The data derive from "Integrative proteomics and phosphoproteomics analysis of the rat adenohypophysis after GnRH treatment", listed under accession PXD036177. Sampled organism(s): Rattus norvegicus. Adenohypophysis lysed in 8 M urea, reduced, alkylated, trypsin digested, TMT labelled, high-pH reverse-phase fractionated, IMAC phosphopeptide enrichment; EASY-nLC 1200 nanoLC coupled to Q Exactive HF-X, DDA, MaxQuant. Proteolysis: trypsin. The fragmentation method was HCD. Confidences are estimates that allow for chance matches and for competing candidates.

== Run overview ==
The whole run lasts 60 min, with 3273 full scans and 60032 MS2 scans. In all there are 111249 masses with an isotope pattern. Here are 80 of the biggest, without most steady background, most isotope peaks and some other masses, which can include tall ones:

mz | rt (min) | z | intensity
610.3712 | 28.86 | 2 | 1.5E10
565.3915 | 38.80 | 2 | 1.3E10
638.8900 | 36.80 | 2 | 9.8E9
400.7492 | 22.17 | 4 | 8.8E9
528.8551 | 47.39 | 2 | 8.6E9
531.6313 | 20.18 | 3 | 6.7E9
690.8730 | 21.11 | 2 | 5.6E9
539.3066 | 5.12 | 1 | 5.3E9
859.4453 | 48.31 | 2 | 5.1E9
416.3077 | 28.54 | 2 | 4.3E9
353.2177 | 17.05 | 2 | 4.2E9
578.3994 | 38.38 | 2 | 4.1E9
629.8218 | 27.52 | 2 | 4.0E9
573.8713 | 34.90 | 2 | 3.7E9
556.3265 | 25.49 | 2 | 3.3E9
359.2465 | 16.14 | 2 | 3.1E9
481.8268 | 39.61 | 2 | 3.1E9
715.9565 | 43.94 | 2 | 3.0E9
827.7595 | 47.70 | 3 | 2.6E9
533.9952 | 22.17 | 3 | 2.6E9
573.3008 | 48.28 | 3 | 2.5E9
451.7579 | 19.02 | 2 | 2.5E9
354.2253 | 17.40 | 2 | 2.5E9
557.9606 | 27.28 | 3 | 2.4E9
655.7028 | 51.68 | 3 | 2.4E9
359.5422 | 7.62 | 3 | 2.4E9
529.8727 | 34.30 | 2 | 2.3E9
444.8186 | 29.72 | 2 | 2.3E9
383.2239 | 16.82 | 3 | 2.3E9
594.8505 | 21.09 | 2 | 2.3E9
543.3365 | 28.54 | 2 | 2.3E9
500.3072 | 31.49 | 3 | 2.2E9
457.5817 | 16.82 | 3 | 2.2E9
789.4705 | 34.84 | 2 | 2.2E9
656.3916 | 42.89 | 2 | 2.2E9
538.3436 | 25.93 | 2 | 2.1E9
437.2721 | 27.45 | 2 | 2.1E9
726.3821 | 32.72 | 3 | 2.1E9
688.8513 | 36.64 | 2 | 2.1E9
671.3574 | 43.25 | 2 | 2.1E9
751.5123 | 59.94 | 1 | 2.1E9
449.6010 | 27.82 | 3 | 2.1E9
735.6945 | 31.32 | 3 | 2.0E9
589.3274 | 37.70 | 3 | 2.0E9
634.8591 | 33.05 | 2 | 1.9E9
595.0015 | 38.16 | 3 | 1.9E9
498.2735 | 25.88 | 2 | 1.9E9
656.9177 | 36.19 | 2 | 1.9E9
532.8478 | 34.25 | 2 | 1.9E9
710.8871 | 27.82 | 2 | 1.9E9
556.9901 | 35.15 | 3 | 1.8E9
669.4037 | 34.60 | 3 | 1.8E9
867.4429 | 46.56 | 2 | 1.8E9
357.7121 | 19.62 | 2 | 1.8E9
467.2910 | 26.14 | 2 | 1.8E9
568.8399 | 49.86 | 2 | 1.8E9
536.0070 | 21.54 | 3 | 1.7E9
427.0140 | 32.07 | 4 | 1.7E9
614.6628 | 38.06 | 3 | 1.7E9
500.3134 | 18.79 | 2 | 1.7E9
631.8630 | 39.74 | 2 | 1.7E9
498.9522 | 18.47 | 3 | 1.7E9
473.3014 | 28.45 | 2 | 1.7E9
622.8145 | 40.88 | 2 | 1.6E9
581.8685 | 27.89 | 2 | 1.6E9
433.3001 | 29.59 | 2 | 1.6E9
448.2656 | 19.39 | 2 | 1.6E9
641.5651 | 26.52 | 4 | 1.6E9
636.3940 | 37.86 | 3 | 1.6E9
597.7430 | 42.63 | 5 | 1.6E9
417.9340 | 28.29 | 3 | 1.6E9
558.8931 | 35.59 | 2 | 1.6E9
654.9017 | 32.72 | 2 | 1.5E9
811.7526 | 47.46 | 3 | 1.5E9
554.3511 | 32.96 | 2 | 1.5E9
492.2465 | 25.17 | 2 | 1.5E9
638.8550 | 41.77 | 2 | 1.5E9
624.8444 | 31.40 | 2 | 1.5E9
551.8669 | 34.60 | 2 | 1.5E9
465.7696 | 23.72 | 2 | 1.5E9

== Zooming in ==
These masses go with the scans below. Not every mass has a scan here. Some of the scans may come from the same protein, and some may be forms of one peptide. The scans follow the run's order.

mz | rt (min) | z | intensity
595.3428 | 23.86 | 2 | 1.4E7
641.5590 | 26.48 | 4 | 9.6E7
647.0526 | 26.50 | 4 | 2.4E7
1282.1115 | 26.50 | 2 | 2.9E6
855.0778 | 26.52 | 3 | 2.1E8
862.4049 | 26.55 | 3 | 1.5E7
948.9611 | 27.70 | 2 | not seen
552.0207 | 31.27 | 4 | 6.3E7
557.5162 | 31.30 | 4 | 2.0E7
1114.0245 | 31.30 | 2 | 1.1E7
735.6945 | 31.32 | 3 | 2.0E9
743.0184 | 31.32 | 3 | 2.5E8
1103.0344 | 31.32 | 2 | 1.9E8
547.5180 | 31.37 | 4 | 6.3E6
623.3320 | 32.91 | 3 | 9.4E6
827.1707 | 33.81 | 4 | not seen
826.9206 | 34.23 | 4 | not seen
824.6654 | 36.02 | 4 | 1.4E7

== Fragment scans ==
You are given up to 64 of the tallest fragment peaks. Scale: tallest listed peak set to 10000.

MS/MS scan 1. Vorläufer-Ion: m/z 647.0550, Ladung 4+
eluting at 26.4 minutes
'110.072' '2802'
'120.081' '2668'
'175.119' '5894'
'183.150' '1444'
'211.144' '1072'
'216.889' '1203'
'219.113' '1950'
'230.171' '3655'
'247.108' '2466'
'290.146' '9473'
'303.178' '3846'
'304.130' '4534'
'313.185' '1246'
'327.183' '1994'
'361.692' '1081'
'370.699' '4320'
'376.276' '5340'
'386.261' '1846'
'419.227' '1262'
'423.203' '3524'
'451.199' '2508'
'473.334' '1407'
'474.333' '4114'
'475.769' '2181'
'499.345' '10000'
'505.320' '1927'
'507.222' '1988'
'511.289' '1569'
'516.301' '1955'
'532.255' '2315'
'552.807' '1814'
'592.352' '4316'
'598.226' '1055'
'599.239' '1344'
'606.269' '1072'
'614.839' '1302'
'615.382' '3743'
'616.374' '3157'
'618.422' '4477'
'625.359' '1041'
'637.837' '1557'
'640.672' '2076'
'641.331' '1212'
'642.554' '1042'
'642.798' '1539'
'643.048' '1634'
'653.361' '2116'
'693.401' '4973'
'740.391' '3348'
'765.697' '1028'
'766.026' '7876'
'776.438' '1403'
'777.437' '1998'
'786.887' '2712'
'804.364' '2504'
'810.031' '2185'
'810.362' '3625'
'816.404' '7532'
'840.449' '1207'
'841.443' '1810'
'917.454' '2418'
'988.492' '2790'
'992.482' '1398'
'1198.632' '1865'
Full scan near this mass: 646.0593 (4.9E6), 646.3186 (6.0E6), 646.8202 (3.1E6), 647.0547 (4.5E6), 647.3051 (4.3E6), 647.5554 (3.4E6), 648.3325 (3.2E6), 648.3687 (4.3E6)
Annotation: no assignments
Hits: none found

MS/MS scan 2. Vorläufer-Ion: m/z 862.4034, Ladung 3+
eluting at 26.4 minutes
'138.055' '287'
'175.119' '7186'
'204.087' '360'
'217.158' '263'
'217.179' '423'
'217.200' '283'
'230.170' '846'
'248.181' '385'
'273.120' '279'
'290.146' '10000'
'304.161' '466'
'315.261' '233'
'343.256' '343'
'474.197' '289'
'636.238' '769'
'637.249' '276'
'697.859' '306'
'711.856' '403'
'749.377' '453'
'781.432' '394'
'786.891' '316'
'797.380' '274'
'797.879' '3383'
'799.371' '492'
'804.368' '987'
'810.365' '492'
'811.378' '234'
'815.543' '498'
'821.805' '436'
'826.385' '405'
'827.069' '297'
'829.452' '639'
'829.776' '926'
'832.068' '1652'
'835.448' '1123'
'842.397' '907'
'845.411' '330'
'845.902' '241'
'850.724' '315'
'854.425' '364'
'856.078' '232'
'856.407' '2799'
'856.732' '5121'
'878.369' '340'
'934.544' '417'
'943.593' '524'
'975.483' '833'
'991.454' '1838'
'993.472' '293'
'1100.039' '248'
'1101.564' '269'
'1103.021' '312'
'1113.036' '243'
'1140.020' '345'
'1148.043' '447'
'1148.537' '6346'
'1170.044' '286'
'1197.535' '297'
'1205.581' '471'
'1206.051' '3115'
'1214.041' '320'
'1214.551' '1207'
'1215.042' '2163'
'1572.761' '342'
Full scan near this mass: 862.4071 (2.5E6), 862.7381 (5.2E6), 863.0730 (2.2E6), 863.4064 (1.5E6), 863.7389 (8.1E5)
Annotation: no assignments
Hits: unknown

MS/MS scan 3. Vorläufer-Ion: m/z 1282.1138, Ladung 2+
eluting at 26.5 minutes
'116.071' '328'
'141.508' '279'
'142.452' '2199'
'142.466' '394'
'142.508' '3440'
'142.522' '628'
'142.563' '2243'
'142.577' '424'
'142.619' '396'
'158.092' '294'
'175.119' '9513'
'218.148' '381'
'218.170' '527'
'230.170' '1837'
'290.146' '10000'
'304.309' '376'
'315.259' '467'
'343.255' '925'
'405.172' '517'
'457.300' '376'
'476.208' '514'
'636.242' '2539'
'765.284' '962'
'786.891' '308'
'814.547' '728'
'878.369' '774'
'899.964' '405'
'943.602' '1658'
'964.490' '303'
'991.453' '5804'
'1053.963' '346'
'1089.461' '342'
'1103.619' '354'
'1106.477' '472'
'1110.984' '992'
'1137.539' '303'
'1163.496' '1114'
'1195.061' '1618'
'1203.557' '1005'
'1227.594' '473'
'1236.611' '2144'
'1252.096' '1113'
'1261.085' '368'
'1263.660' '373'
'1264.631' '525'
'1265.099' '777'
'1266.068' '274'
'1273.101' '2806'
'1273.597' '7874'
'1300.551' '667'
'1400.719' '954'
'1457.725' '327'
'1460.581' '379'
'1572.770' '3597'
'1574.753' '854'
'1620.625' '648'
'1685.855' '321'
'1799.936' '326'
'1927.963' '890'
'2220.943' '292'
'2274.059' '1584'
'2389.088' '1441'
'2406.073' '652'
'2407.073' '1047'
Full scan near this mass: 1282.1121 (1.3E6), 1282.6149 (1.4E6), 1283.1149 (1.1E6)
Annotation: y1 (175.119) | y2 (290.146) | y3 (405.172) | y4 (476.208) | y5 (636.242) | y6 (765.284) | y7 (878.369) | y8 (991.453) | y9 (1106.477) | y10 (1163.496) | y11 (1300.551) | y12 (1460.581) | y13 (1620.625) | y15^2 (1053.963) | y16 (2220.943) | y16^2 (1110.984) | b1 (343.255) | b2 (457.300) | b3 (814.547) | b4 (943.602) | b5 (1103.619) | b6 (1263.660) | b7 (1400.719) | b8 (1457.725) | b9 (1572.770) | b9^2 (786.891) | b10 (1685.855) | b11^2 (899.964) | b12 (1927.963) | b12^2 (964.490) | b15 (2274.059) | b15^2 (1137.539) | b16 (2389.088) | b16^2 (1195.061) | y1-NH3 (158.092) | y9-NH3 (1089.461) | a1 (315.259) | prec-H2O^2 (1273.101) | prec-NH3^2 (1273.597) | intact tag (230.170)
Hits:
* [TMT6plex]-INK[TMT6plex]EC[Carbamidomethyl]C[Carbamidomethyl]HGDLLEC[Carbamidomethyl]ADDR	99%

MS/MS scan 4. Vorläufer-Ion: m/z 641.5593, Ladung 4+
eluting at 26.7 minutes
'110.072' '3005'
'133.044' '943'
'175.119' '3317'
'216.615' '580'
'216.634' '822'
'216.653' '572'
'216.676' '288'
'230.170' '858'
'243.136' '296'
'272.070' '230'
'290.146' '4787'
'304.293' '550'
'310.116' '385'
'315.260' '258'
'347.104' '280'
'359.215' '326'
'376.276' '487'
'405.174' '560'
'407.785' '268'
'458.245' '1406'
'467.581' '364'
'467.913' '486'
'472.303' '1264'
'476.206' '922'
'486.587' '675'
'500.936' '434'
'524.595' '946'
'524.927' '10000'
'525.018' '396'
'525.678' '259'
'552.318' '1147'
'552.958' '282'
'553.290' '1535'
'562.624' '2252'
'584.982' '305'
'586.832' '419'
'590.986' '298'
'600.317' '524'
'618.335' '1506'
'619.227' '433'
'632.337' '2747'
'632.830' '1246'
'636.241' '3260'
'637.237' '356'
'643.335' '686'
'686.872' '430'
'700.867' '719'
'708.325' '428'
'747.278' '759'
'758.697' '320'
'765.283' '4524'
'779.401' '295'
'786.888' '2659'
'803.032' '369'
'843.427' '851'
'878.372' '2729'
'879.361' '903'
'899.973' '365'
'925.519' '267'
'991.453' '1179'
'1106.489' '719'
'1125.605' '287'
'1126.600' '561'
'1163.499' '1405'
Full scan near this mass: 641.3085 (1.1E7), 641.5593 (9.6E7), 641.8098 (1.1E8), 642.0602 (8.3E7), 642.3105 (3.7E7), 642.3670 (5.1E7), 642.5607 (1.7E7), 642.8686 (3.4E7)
The same neutral mass as scan 3, at another charge and at about the same time. Shared peaks include that scan's y3, y4, y5, y6, y7, y8, y9 and y10.
Annotation: y1 (175.119) | y2 (290.146) | y3 (405.174) | y4 (476.206) | y5 (636.241) | y6 (765.283) | y7 (878.372) | y8 (991.453) | y9 (1106.489) | y10 (1163.499) | b3^2 (407.785) | b4^2 (472.303) | b5^2 (552.318) | b6^2 (632.337) | b7^2 (700.867) | b7^3 (467.581) | b8^3 (486.587) | b9^2 (786.888) | b9^3 (524.927) | b10^2 (843.427) | b10^3 (562.624) | b11^2 (899.973) | b11^3 (600.317) | b12^3 (643.335) | b15^3 (758.697) | y5-NH3^2 (310.116) | y6-H2O (747.278) | a1 (315.260) | internal LE (243.136) | internal C[Carbamidomethyl]AD (347.104) | imm(H) (110.072) | imm(C(cam)) (133.044) | intact tag (230.170) | b7^3 iso1 (467.913)
Hits:
* [TMT6plex]-INK[TMT6plex]EC[Carbamidomethyl]C[Carbamidomethyl]HGDLLEC[Carbamidomethyl]ADDR	99%

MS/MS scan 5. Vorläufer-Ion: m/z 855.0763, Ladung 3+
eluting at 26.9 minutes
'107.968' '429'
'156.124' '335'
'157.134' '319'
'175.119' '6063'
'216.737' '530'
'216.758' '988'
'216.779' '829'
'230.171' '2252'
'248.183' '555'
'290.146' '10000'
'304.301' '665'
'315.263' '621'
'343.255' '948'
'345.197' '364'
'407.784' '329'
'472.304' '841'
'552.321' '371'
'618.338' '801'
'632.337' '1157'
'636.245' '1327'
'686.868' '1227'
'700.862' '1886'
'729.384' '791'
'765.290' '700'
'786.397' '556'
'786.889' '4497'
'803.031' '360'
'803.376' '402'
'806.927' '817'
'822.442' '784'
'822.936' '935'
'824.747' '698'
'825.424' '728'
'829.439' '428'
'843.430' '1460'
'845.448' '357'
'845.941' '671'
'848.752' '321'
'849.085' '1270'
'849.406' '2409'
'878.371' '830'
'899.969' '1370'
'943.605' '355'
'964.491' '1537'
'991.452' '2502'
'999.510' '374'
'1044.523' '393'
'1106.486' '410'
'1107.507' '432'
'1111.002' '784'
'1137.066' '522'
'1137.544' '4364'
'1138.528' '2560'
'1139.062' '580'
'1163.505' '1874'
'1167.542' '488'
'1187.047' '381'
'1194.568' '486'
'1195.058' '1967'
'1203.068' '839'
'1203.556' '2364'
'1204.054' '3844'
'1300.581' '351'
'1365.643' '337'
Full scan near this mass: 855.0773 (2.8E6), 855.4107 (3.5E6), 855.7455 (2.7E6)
The same neutral mass as scan 4, in a different charge state and at about the same time. The peaks in common include that scan's y1, y2, y5, y6, y7, y8, y9 and y10.
Annotation: y1 (175.119) | y2 (290.146) | y5 (636.245) | y6 (765.290) | y7 (878.371) | y8 (991.452) | y9 (1106.486) | y10 (1163.505) | y11 (1300.581) | y16^2 (1111.002) | b1 (343.255) | b3^2 (407.784) | b4 (943.605) | b4^2 (472.304) | b5^2 (552.321) | b6^2 (632.337) | b7^2 (700.862) | b8^2 (729.384) | b9^2 (786.889) | b10^2 (843.430) | b11^2 (899.969) | b12^2 (964.491) | b13^2 (1044.523) | b15^2 (1137.544) | b16^2 (1195.058) | a1 (315.263) | prec-H2O^3 (849.085) | prec-NH3^3 (849.406) | intact tag (230.171)
Hits:
* [TMT6plex]-INK[TMT6plex]EC[Carbamidomethyl]C[Carbamidomethyl]HGDLLEC[Carbamidomethyl]ADDR	99%

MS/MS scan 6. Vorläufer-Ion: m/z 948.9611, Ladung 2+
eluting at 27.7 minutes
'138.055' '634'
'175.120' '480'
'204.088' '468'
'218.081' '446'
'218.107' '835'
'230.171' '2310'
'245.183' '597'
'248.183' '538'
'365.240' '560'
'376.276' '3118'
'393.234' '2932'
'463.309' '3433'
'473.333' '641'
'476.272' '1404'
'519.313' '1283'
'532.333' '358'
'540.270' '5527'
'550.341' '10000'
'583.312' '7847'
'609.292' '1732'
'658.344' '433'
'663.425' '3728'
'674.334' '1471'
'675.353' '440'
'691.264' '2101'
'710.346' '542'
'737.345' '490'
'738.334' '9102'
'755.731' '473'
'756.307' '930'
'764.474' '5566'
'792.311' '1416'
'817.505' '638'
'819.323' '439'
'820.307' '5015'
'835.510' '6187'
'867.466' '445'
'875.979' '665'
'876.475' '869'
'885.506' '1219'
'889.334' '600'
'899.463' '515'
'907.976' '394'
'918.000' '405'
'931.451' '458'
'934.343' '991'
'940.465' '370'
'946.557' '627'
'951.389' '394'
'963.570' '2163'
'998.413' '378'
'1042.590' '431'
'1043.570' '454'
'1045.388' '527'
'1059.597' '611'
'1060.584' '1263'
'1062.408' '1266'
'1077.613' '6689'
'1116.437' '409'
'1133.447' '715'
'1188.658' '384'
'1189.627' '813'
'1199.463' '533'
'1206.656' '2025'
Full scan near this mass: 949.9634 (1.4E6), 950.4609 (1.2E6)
Annotation: y1 (376.276) | y2 (463.309) | y3 (550.341) | y4 (663.425) | y5 (764.474) | y6 (835.510) | y7 (963.570) | y8 (1077.613) | y9 (1206.656) | b1 (393.234) | b2 (540.270) | b3 (691.264) | b4 (820.307) | b5 (934.343) | b6 (1062.408) | b7 (1133.447) | y3-H2O (532.333) | y6-H2O (817.505) | y8-H2O (1059.597) | y8-NH3 (1060.584) | y9-NH3 (1189.627) | b2-CH4SO (476.272) | b4-CH4SO (756.307) | b6-CH4SO (998.413) | b6-NH3 (1045.388) | a1 (365.240) | a4 (792.311) | intact tag (230.171)
Hits:
* [TMT6plex]-YM[Oxidation]C[Trioxidation]ENQATISSK[TMT6plex]	90%

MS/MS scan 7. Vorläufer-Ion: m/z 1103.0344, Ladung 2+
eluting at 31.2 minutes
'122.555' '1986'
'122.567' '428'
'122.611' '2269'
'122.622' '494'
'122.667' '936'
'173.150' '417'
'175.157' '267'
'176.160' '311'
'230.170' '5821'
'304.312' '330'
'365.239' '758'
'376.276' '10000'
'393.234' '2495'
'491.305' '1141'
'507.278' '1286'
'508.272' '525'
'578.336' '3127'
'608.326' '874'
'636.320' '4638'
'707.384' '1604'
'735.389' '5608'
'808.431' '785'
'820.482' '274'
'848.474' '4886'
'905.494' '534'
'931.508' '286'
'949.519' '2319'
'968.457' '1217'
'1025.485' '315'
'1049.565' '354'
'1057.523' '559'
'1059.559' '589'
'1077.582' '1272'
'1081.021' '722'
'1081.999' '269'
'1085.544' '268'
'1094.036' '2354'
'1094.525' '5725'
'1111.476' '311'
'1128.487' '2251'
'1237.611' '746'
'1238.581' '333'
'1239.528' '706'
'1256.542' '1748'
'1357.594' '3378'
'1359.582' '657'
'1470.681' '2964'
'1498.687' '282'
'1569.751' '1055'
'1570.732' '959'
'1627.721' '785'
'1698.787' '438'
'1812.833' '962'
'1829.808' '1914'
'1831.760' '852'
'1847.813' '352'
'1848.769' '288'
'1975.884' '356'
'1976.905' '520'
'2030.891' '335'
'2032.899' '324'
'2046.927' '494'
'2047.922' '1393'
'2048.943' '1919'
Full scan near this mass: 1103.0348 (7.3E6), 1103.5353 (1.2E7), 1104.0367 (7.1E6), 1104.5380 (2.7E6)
Annotation: y1 (376.276) | y2 (491.305) | y3 (578.336) | y4 (707.384) | y5 (808.431) | y6 (968.457) | y7 (1128.487) | y8 (1256.542) | y9 (1357.594) | y10 (1470.681) | y11 (1569.751) | y12 (1698.787) | y13 (1812.833) | b1 (393.234) | b2 (507.278) | b3 (636.320) | b4 (735.389) | b5 (848.474) | b6 (949.519) | b7 (1077.582) | b8 (1237.611) | b10 (1498.687) | b11 (1627.721) | b13 (1829.808) | y8-NH3 (1239.528) | b6-H2O (931.508) | b7-H2O (1059.559) | a1 (365.239) | a3 (608.326) | a5 (820.482) | prec-H2O^2 (1094.036) | prec-NH3^2 (1094.525) | intact tag (230.170)
Hits:
* [TMT6plex]-YNEVLTQC[Carbamidomethyl]C[Carbamidomethyl]TESDK[TMT6plex]	99%

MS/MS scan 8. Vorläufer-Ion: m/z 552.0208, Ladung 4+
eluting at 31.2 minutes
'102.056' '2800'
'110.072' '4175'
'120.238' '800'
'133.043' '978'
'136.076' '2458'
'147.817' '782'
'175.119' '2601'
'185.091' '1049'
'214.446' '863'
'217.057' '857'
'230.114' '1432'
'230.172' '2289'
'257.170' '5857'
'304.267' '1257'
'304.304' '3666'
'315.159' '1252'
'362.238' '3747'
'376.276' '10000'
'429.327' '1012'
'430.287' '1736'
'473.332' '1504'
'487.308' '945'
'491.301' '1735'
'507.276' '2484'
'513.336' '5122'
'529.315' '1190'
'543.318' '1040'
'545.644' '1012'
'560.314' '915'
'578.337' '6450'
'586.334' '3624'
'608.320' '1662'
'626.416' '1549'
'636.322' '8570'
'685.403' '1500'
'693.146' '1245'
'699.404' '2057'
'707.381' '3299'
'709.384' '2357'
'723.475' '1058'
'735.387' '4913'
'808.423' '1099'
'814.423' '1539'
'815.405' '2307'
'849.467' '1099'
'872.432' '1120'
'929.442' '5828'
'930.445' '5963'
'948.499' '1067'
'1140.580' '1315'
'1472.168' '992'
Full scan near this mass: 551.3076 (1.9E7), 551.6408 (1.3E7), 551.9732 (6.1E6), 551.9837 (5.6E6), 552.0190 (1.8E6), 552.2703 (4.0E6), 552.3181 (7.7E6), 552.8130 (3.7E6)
The same neutral mass as scan 7, in a different charge state and at about the same time. Shared peaks include scan 7's b2, b3, b4, y1, y2, y3, y4 and y5.
Annotation: y1 (376.276) | y2 (491.301) | y3 (578.337) | y4 (707.381) | y5 (808.423) | b2 (507.276) | b3 (636.322) | b4 (735.387) | y3-H2O (560.314) | a3 (608.320) | imm(E) (102.056) | imm(C(cam)) (133.043) | imm(Y) (136.076) | intact tag (230.172)
Hits:
* [TMT6plex]-YNEVLTQC[Carbamidomethyl]C[Carbamidomethyl]TESDK[TMT6plex]	99%

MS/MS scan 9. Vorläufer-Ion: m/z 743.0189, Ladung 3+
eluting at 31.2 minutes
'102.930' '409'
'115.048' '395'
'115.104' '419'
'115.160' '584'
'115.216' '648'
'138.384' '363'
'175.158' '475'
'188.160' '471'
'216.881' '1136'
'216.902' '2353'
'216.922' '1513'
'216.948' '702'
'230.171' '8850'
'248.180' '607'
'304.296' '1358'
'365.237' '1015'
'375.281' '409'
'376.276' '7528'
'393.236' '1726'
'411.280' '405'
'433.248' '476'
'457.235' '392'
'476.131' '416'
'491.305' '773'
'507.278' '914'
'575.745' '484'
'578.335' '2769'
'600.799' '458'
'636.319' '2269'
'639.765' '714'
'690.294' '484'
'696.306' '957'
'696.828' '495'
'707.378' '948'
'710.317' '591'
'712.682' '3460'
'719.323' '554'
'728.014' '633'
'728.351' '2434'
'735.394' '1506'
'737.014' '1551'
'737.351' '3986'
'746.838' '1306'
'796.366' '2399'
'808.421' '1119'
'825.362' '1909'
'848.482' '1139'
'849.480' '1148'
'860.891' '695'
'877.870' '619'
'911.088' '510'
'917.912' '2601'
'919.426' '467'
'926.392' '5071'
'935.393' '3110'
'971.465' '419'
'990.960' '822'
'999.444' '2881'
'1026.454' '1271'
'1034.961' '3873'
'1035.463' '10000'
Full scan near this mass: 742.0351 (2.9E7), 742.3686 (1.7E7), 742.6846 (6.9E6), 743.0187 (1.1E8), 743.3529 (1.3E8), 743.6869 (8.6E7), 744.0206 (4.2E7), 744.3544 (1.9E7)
Against scan 7, this peptide measures about 21.98 Da heavier. Recurring here: that scan's b1, b2, b3, b4, b5, y1, y2 and y3.
Annotation: y1 (376.276) | y2 (491.305) | y3 (578.335) | y7^2 (575.745) | y8^2 (639.765) | y9^2 (690.294) | y10^2 (746.838) | y11^2 (796.366) | y12^2 (860.891) | y13^2 (917.912) | b1 (393.236) | b2 (507.278) | b3 (636.319) | b4 (735.394) | b5 (848.482) | a1 (365.237) | prec-H2O^3 (737.014) | prec-NH3^3 (737.351) | intact tag (230.171) | b5 iso1 (849.480)
Hits:
* [TMT6plex]-YNEVLTQC[Carbamidomethyl]C[Carbamidomethyl]TESDK[TMT6plex] with a sodium ion in place of a proton (+21.982 Da) (unlocalised)	90%

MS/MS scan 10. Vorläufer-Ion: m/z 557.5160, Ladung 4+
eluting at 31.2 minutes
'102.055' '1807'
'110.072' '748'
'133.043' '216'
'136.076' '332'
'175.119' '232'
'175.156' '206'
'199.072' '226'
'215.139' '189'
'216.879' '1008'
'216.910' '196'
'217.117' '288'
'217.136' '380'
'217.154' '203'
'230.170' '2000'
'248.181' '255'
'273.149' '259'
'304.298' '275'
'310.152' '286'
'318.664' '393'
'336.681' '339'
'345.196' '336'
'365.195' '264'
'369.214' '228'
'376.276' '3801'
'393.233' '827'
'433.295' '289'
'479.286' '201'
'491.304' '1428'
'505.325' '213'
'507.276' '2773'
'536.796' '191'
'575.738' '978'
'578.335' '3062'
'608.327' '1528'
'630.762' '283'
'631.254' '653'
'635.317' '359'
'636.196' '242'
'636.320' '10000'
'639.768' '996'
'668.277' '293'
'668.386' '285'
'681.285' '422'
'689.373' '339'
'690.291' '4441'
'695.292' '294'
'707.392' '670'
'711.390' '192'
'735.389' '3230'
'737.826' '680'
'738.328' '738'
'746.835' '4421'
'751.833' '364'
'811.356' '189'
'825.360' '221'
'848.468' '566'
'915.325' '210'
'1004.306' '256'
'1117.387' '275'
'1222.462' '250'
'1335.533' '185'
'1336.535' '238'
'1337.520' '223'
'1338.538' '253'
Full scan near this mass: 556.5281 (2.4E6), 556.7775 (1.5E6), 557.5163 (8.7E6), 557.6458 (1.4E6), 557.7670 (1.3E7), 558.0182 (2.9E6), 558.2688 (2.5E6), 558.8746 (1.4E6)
The same neutral mass as scan 9, at another charge and at about the same time. The peaks in common include that scan's b5, y1, y2, y3, y7^2, y8^2, y9^2 and y10^2.
Annotation: y1 (376.276) | y2 (491.304) | y3 (578.335) | y7^2 (575.738) | y8^2 (639.768) | y9^2 (690.291) | y10^2 (746.835) | b1 (393.233) | b2 (507.276) | b3 (636.320) | b4 (735.389) | b5 (848.468) | y8-H2O^2 (630.762) | y8-NH3^2 (631.254) | y9-H2O^2 (681.285) | y10-H2O^2 (737.826) | a2 (479.286) | a3 (608.327) | a4 (707.392) | internal LT (215.139) | imm(E) (102.055) | imm(C(cam)) (133.043) | imm(Y) (136.076) | intact tag (230.170) | y10-H2O^2 iso1 (738.328)
Hits:
* [TMT6plex]-YNEVLTQC[Carbamidomethyl]C[Carbamidomethyl]TESDK[TMT6plex] + a sodium ion in place of a proton (+21.982 Da) (site open)	90%

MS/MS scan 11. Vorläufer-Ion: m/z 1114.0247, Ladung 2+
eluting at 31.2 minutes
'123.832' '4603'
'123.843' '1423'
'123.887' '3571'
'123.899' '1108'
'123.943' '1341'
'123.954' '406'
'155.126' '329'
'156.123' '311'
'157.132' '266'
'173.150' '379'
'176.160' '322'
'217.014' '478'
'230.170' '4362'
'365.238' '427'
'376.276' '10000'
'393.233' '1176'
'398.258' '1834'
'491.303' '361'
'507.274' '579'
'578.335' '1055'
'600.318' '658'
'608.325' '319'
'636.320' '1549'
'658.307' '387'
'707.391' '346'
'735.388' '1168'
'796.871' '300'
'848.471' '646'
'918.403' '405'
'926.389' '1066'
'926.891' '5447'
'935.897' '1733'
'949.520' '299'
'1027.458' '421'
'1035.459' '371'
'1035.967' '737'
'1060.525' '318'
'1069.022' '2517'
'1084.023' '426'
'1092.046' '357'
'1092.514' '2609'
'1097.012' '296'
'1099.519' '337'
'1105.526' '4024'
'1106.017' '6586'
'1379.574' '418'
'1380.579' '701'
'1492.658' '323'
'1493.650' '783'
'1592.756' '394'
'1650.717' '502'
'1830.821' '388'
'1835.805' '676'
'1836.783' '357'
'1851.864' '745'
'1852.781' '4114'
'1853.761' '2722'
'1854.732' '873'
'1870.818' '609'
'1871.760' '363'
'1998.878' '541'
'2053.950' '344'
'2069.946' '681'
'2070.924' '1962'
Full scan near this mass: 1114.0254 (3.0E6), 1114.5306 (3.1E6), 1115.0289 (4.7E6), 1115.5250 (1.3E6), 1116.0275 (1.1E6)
Same neutral mass as scan 9, in a different charge state and at about the same time. Recurring here: scan 9's b1, b2, b3, b4, b5, y1, y2 and y3.
Annotation: y1 (376.276) | y2 (491.303) | y3 (578.335) | y9 (1379.574) | y10 (1492.658) | b1 (393.233) | b2 (507.274) | b3 (636.320) | b4 (735.388) | b5 (848.471) | b6 (949.520) | a1 (365.238) | a3 (608.325) | a4 (707.391) | intact tag (230.170) | y9 iso1 (1380.579)
Hits:
* [TMT6plex]-YNEVLTQC[Carbamidomethyl]C[Carbamidomethyl]TESDK[TMT6plex] + a sodium ion in place of a proton (+21.982 Da) (site open)	90%

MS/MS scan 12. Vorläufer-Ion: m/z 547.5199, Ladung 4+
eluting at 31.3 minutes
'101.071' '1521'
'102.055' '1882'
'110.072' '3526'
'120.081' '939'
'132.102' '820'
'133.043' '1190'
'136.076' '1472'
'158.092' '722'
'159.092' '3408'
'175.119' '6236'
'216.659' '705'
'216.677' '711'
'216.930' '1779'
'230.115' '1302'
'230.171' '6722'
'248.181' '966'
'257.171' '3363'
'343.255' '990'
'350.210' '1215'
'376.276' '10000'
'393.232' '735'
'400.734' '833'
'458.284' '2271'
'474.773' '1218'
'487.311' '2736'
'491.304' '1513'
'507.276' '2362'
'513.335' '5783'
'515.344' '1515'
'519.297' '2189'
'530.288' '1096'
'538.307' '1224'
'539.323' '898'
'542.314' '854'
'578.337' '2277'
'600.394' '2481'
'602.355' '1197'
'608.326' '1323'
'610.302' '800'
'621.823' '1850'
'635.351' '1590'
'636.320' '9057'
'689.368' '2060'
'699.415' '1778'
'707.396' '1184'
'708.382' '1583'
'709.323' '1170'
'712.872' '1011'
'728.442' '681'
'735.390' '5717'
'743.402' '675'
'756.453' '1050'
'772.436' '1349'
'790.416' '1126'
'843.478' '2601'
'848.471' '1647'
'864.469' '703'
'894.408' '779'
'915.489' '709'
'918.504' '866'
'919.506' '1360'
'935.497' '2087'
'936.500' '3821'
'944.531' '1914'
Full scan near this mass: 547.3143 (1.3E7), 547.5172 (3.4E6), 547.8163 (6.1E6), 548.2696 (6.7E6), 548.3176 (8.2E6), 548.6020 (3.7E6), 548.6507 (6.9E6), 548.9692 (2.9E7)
Against scan 8, this peptide measures about 18.00 Da lighter. The peaks in common include scan 8's b2, b3, b4, y1, y2 and y3.
Annotation: y1 (376.276) | y2 (491.304) | y3 (578.337) | b1 (393.232) | b2 (507.276) | b3 (636.320) | b4 (735.390) | b5 (848.471) | y4-H2O (689.368) | y5-H2O (790.416) | a3 (608.326) | a4 (707.396) | imm(Q) (101.071) | imm(E) (102.055) | imm(C(cam)) (133.043) | imm(Y) (136.076) | intact tag (230.171)
Hits:
* [TMT6plex]-YNEVLT[Dehydrated]QC[Carbamidomethyl]C[Carbamidomethyl]TESDK[TMT6plex]	65%
* [TMT6plex]-YNEVLTQC[Carbamidomethyl]C[Carbamidomethyl]TE[Dehydrated]SDK[TMT6plex]	10%
* [TMT6plex]-YNEVLTQC[Carbamidomethyl]C[Carbamidomethyl]T[Dehydrated]ESDK[TMT6plex]	10%
* anything else	15%
Localization is not certain.

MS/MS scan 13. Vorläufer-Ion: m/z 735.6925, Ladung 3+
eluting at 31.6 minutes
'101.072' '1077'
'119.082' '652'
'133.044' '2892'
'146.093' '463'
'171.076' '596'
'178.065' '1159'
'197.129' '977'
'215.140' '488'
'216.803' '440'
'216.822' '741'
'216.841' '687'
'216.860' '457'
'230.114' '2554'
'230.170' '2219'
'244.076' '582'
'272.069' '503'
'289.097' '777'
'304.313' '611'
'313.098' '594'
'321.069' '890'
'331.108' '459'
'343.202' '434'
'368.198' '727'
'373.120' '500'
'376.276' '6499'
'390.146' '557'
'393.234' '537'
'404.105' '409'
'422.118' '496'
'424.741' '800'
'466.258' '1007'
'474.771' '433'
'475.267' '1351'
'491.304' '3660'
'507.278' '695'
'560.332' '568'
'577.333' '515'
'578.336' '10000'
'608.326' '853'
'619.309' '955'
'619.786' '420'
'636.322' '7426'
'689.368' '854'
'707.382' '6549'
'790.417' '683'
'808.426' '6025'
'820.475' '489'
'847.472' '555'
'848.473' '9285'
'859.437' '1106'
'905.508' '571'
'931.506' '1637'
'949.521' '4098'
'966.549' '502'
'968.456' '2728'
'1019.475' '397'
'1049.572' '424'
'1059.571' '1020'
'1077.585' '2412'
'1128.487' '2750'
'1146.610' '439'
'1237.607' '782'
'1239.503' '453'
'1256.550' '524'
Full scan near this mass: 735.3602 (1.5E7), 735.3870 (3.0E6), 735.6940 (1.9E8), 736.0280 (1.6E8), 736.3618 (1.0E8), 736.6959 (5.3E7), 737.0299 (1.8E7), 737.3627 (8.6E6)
The same neutral mass as scan 7, at another charge and at about the same time. Shared peaks include scan 7's y1, y2, y3, y4, y5, y6, y7 and y8.
Annotation: y1 (376.276) | y2 (491.304) | y3 (578.336) | y4 (707.382) | y5 (808.426) | y6 (968.456) | y7 (1128.487) | y8 (1256.550) | b1 (393.234) | b2 (507.278) | b3 (636.322) | b5 (848.473) | b6 (949.521) | b7 (1077.585) | b8 (1237.607) | y4-H2O (689.368) | y5-H2O (790.417) | b6-H2O (931.506) | b7-H2O (1059.571) | a3 (608.326) | a5 (820.475) | internal LT-H2O (197.129) | internal LT (215.140) | internal TQ (230.114) | internal QC[Carbamidomethyl] (289.097) | internal C[Carbamidomethyl]C[Carbamidomethyl] (321.069) | internal TQC[Carbamidomethyl] (390.146) | internal C[Carbamidomethyl]C[Carbamidomethyl]T-H2O (404.105) | internal C[Carbamidomethyl]C[Carbamidomethyl]T (422.118) | imm(Q) (101.072) | imm(C(cam)) (133.044) | intact tag (230.170)
Hits:
* [TMT6plex]-YNEVLTQC[Carbamidomethyl]C[Carbamidomethyl]TESDK[TMT6plex]	99%

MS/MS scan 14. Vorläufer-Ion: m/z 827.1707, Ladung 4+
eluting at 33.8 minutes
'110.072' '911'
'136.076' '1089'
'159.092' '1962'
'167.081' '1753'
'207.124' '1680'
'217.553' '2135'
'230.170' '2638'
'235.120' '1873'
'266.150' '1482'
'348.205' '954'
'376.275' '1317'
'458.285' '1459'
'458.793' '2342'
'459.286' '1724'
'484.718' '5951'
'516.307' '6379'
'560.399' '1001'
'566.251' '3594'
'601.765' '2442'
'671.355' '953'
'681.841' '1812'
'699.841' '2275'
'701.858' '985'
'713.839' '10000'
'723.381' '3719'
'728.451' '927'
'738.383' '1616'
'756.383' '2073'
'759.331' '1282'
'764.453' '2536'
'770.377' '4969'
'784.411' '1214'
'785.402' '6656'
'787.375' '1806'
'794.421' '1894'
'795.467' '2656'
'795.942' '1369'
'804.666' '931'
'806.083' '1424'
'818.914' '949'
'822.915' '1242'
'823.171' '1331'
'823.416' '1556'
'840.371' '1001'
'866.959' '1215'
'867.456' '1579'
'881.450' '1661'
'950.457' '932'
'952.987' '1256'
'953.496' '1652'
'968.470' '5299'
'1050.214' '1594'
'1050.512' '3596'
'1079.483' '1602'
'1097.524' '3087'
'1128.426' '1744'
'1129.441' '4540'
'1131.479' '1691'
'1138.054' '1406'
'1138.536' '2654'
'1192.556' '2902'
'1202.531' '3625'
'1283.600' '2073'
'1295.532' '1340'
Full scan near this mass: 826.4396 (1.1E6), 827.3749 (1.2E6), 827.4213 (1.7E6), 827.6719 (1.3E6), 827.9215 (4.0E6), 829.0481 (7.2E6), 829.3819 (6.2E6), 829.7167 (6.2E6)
Annotation: y1 (376.275) | y3 (560.399) | y6^2 (458.793) | y7^2 (516.307) | y13^2 (866.959) | y15^2 (952.987) | b2 (458.285) | b9^2 (787.375) | prec-NH3^4 (822.915) | imm(H) (110.072) | intact tag (230.170) | prec-NH3^4 iso1 (823.171) | prec-NH3^4 iso2 (823.416) | y13^2 iso1 (867.456) | y15^2 iso1 (953.496)
Hits:
* [TMT6plex]-IN[Deamidated]K[TMT6plex]EC[Carbamidomethyl]C[Carbamidomethyl]HGDLLEC[Carbamidomethyl]ADDRAELAK[TMT6plex]	85%
* anything else	15%

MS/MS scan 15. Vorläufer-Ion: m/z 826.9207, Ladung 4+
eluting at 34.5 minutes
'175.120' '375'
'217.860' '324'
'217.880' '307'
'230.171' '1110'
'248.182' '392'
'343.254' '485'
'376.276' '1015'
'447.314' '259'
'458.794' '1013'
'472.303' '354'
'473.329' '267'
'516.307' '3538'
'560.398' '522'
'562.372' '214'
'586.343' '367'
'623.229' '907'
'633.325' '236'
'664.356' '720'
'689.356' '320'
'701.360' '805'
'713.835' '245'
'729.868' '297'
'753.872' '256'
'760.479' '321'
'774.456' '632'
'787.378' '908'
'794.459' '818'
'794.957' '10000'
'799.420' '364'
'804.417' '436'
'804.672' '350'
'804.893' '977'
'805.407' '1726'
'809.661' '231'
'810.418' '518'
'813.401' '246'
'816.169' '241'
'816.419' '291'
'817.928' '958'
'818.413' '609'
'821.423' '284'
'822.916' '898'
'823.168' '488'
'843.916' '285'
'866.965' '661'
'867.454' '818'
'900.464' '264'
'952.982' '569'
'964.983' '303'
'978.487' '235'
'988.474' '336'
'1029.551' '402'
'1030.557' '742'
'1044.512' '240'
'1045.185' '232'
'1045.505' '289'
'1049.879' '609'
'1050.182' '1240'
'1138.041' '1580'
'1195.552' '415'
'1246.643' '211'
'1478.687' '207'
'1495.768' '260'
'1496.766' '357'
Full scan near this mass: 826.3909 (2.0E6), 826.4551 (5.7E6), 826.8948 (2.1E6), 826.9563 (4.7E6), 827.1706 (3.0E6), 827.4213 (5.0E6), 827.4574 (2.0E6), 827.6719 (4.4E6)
Compared with scan 14, this peptide measures about 1.00 Da lighter. The peaks in common include that scan's y1, y3, y6^2, y7^2, y13^2 and y15^2.
Annotation: y1 (376.276) | y2 (447.314) | y3 (560.398) | y5 (760.479) | y6^2 (458.794) | y7^2 (516.307) | y10^2 (689.356) | y11^2 (753.872) | y12^2 (810.418) | y13^2 (866.965) | y15^2 (952.982) | b1 (343.254) | b4^2 (472.303) | b13^2 (1044.512) | b6-NH3 (1246.643) | intact tag (230.171)
Hits:
* [TMT6plex]-INK[TMT6plex]EC[Carbamidomethyl]C[Carbamidomethyl]HGDLLEC[Carbamidomethyl]ADDRAELAK[TMT6plex]	90%

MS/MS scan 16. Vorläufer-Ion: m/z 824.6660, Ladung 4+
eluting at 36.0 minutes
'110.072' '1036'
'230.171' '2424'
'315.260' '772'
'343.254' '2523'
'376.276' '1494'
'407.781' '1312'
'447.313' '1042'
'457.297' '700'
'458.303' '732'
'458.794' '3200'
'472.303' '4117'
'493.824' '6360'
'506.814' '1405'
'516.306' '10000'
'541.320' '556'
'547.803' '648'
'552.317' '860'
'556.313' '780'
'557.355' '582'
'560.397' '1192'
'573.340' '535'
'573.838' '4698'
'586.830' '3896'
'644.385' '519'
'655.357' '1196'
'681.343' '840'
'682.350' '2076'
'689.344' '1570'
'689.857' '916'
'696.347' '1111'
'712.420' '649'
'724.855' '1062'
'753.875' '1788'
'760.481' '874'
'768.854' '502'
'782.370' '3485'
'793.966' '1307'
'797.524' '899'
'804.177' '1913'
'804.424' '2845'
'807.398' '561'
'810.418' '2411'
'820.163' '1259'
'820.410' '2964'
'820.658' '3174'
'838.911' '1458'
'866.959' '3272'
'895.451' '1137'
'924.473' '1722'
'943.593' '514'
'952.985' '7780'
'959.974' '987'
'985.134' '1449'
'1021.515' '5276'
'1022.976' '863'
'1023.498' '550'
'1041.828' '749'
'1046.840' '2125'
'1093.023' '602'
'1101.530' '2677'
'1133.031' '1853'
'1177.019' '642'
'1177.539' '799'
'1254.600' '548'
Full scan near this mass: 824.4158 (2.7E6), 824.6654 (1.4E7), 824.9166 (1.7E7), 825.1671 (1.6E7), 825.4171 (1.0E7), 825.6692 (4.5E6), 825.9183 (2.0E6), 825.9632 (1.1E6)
Compared with scan 15, this peptide measures about 9.02 Da lighter. The peaks in common include that scan's y3, y5, y6^2, y7^2, y11^2, y12^2, y13^2 and y15^2.
Annotation: y1 (376.276) | y2 (447.313) | y3 (560.397) | y5 (760.481) | y6^2 (458.794) | y7^2 (516.306) | y11^2 (753.875) | y12^2 (810.418) | y13^2 (866.959) | y14^2 (924.473) | y15^2 (952.985) | y16^2 (1021.515) | y16^3 (681.343) | y17^2 (1101.530) | y18^2 (1177.019) | y21^3 (985.134) | b1 (343.254) | b2 (457.297) | b3^2 (407.781) | b4 (943.593) | b4^2 (472.303) | b5^2 (547.803) | b7^2 (696.347) | b8^2 (724.855) | b9^2 (782.370) | b10^2 (838.911) | b11^2 (895.451) | b12^2 (959.974) | b15^2 (1133.031) | y17-NH3^2 (1093.023) | b3-NH3 (797.524) | a1 (315.260) | prec-H2O^4 (820.163) | prec-NH3^4 (820.410) | imm(H) (110.072) | intact tag (230.171) | prec-NH3^4 iso1 (820.658)
Hits:
* [TMT6plex]-INK[TMT6plex]EC[Trioxidation]C[Carbamidomethyl]HGDLLEC[Carbamidomethyl]ADDRAELAK[TMT6plex]	90%

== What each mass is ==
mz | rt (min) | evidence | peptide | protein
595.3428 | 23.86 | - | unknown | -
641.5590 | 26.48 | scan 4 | [TMT6plex]-INK[TMT6plex]EC[Carbamidomethyl]C[Carbamidomethyl]HGDLLEC[Carbamidomethyl]ADDR | Alb
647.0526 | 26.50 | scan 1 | unknown | -
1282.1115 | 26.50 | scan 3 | [TMT6plex]-INK[TMT6plex]EC[Carbamidomethyl]C[Carbamidomethyl]HGDLLEC[Carbamidomethyl]ADDR | Alb
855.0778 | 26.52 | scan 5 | [TMT6plex]-INK[TMT6plex]EC[Carbamidomethyl]C[Carbamidomethyl]HGDLLEC[Carbamidomethyl]ADDR | Alb
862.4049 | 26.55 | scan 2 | unknown | -
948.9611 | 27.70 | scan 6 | [TMT6plex]-YM[Oxidation]C[Trioxidation]ENQATISSK[TMT6plex] | Alb
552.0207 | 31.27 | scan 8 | [TMT6plex]-YNEVLTQC[Carbamidomethyl]C[Carbamidomethyl]TESDK[TMT6plex] | Alb
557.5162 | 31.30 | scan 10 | [TMT6plex]-YNEVLTQC[Carbamidomethyl]C[Carbamidomethyl]TESDK[TMT6plex] and a sodium ion in place of a proton (+21.982 Da), position not fixed by the fragments | Alb
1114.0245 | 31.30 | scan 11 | [TMT6plex]-YNEVLTQC[Carbamidomethyl]C[Carbamidomethyl]TESDK[TMT6plex] + a sodium ion in place of a proton (+21.982 Da) (site open) | Alb
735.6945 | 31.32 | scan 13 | [TMT6plex]-YNEVLTQC[Carbamidomethyl]C[Carbamidomethyl]TESDK[TMT6plex] | Alb
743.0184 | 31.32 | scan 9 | [TMT6plex]-YNEVLTQC[Carbamidomethyl]C[Carbamidomethyl]TESDK[TMT6plex] and a sodium ion in place of a proton (+21.982 Da), position not fixed by the fragments | Alb
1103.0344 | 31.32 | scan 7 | [TMT6plex]-YNEVLTQC[Carbamidomethyl]C[Carbamidomethyl]TESDK[TMT6plex] | Alb
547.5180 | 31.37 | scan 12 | [TMT6plex]-YNEVLT[Dehydrated]QC[Carbamidomethyl]C[Carbamidomethyl]TESDK[TMT6plex] (site uncertain) | Alb
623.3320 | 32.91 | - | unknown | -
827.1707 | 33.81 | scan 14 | [TMT6plex]-IN[Deamidated]K[TMT6plex]EC[Carbamidomethyl]C[Carbamidomethyl]HGDLLEC[Carbamidomethyl]ADDRAELAK[TMT6plex] | Alb
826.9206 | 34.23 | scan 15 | [TMT6plex]-INK[TMT6plex]EC[Carbamidomethyl]C[Carbamidomethyl]HGDLLEC[Carbamidomethyl]ADDRAELAK[TMT6plex] | Alb
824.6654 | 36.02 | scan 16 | [TMT6plex]-INK[TMT6plex]EC[Trioxidation]C[Carbamidomethyl]HGDLLEC[Carbamidomethyl]ADDRAELAK[TMT6plex] | Alb

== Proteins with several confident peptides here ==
- Scans 3, 4, 5, 6, 7, 8, 9, 10, 11, 12, 13, 14, 15 and 16: 4 peptides of Albumin (Alb, P02770). These scans cover residues 185-198 and 265-298 of its 608 residues.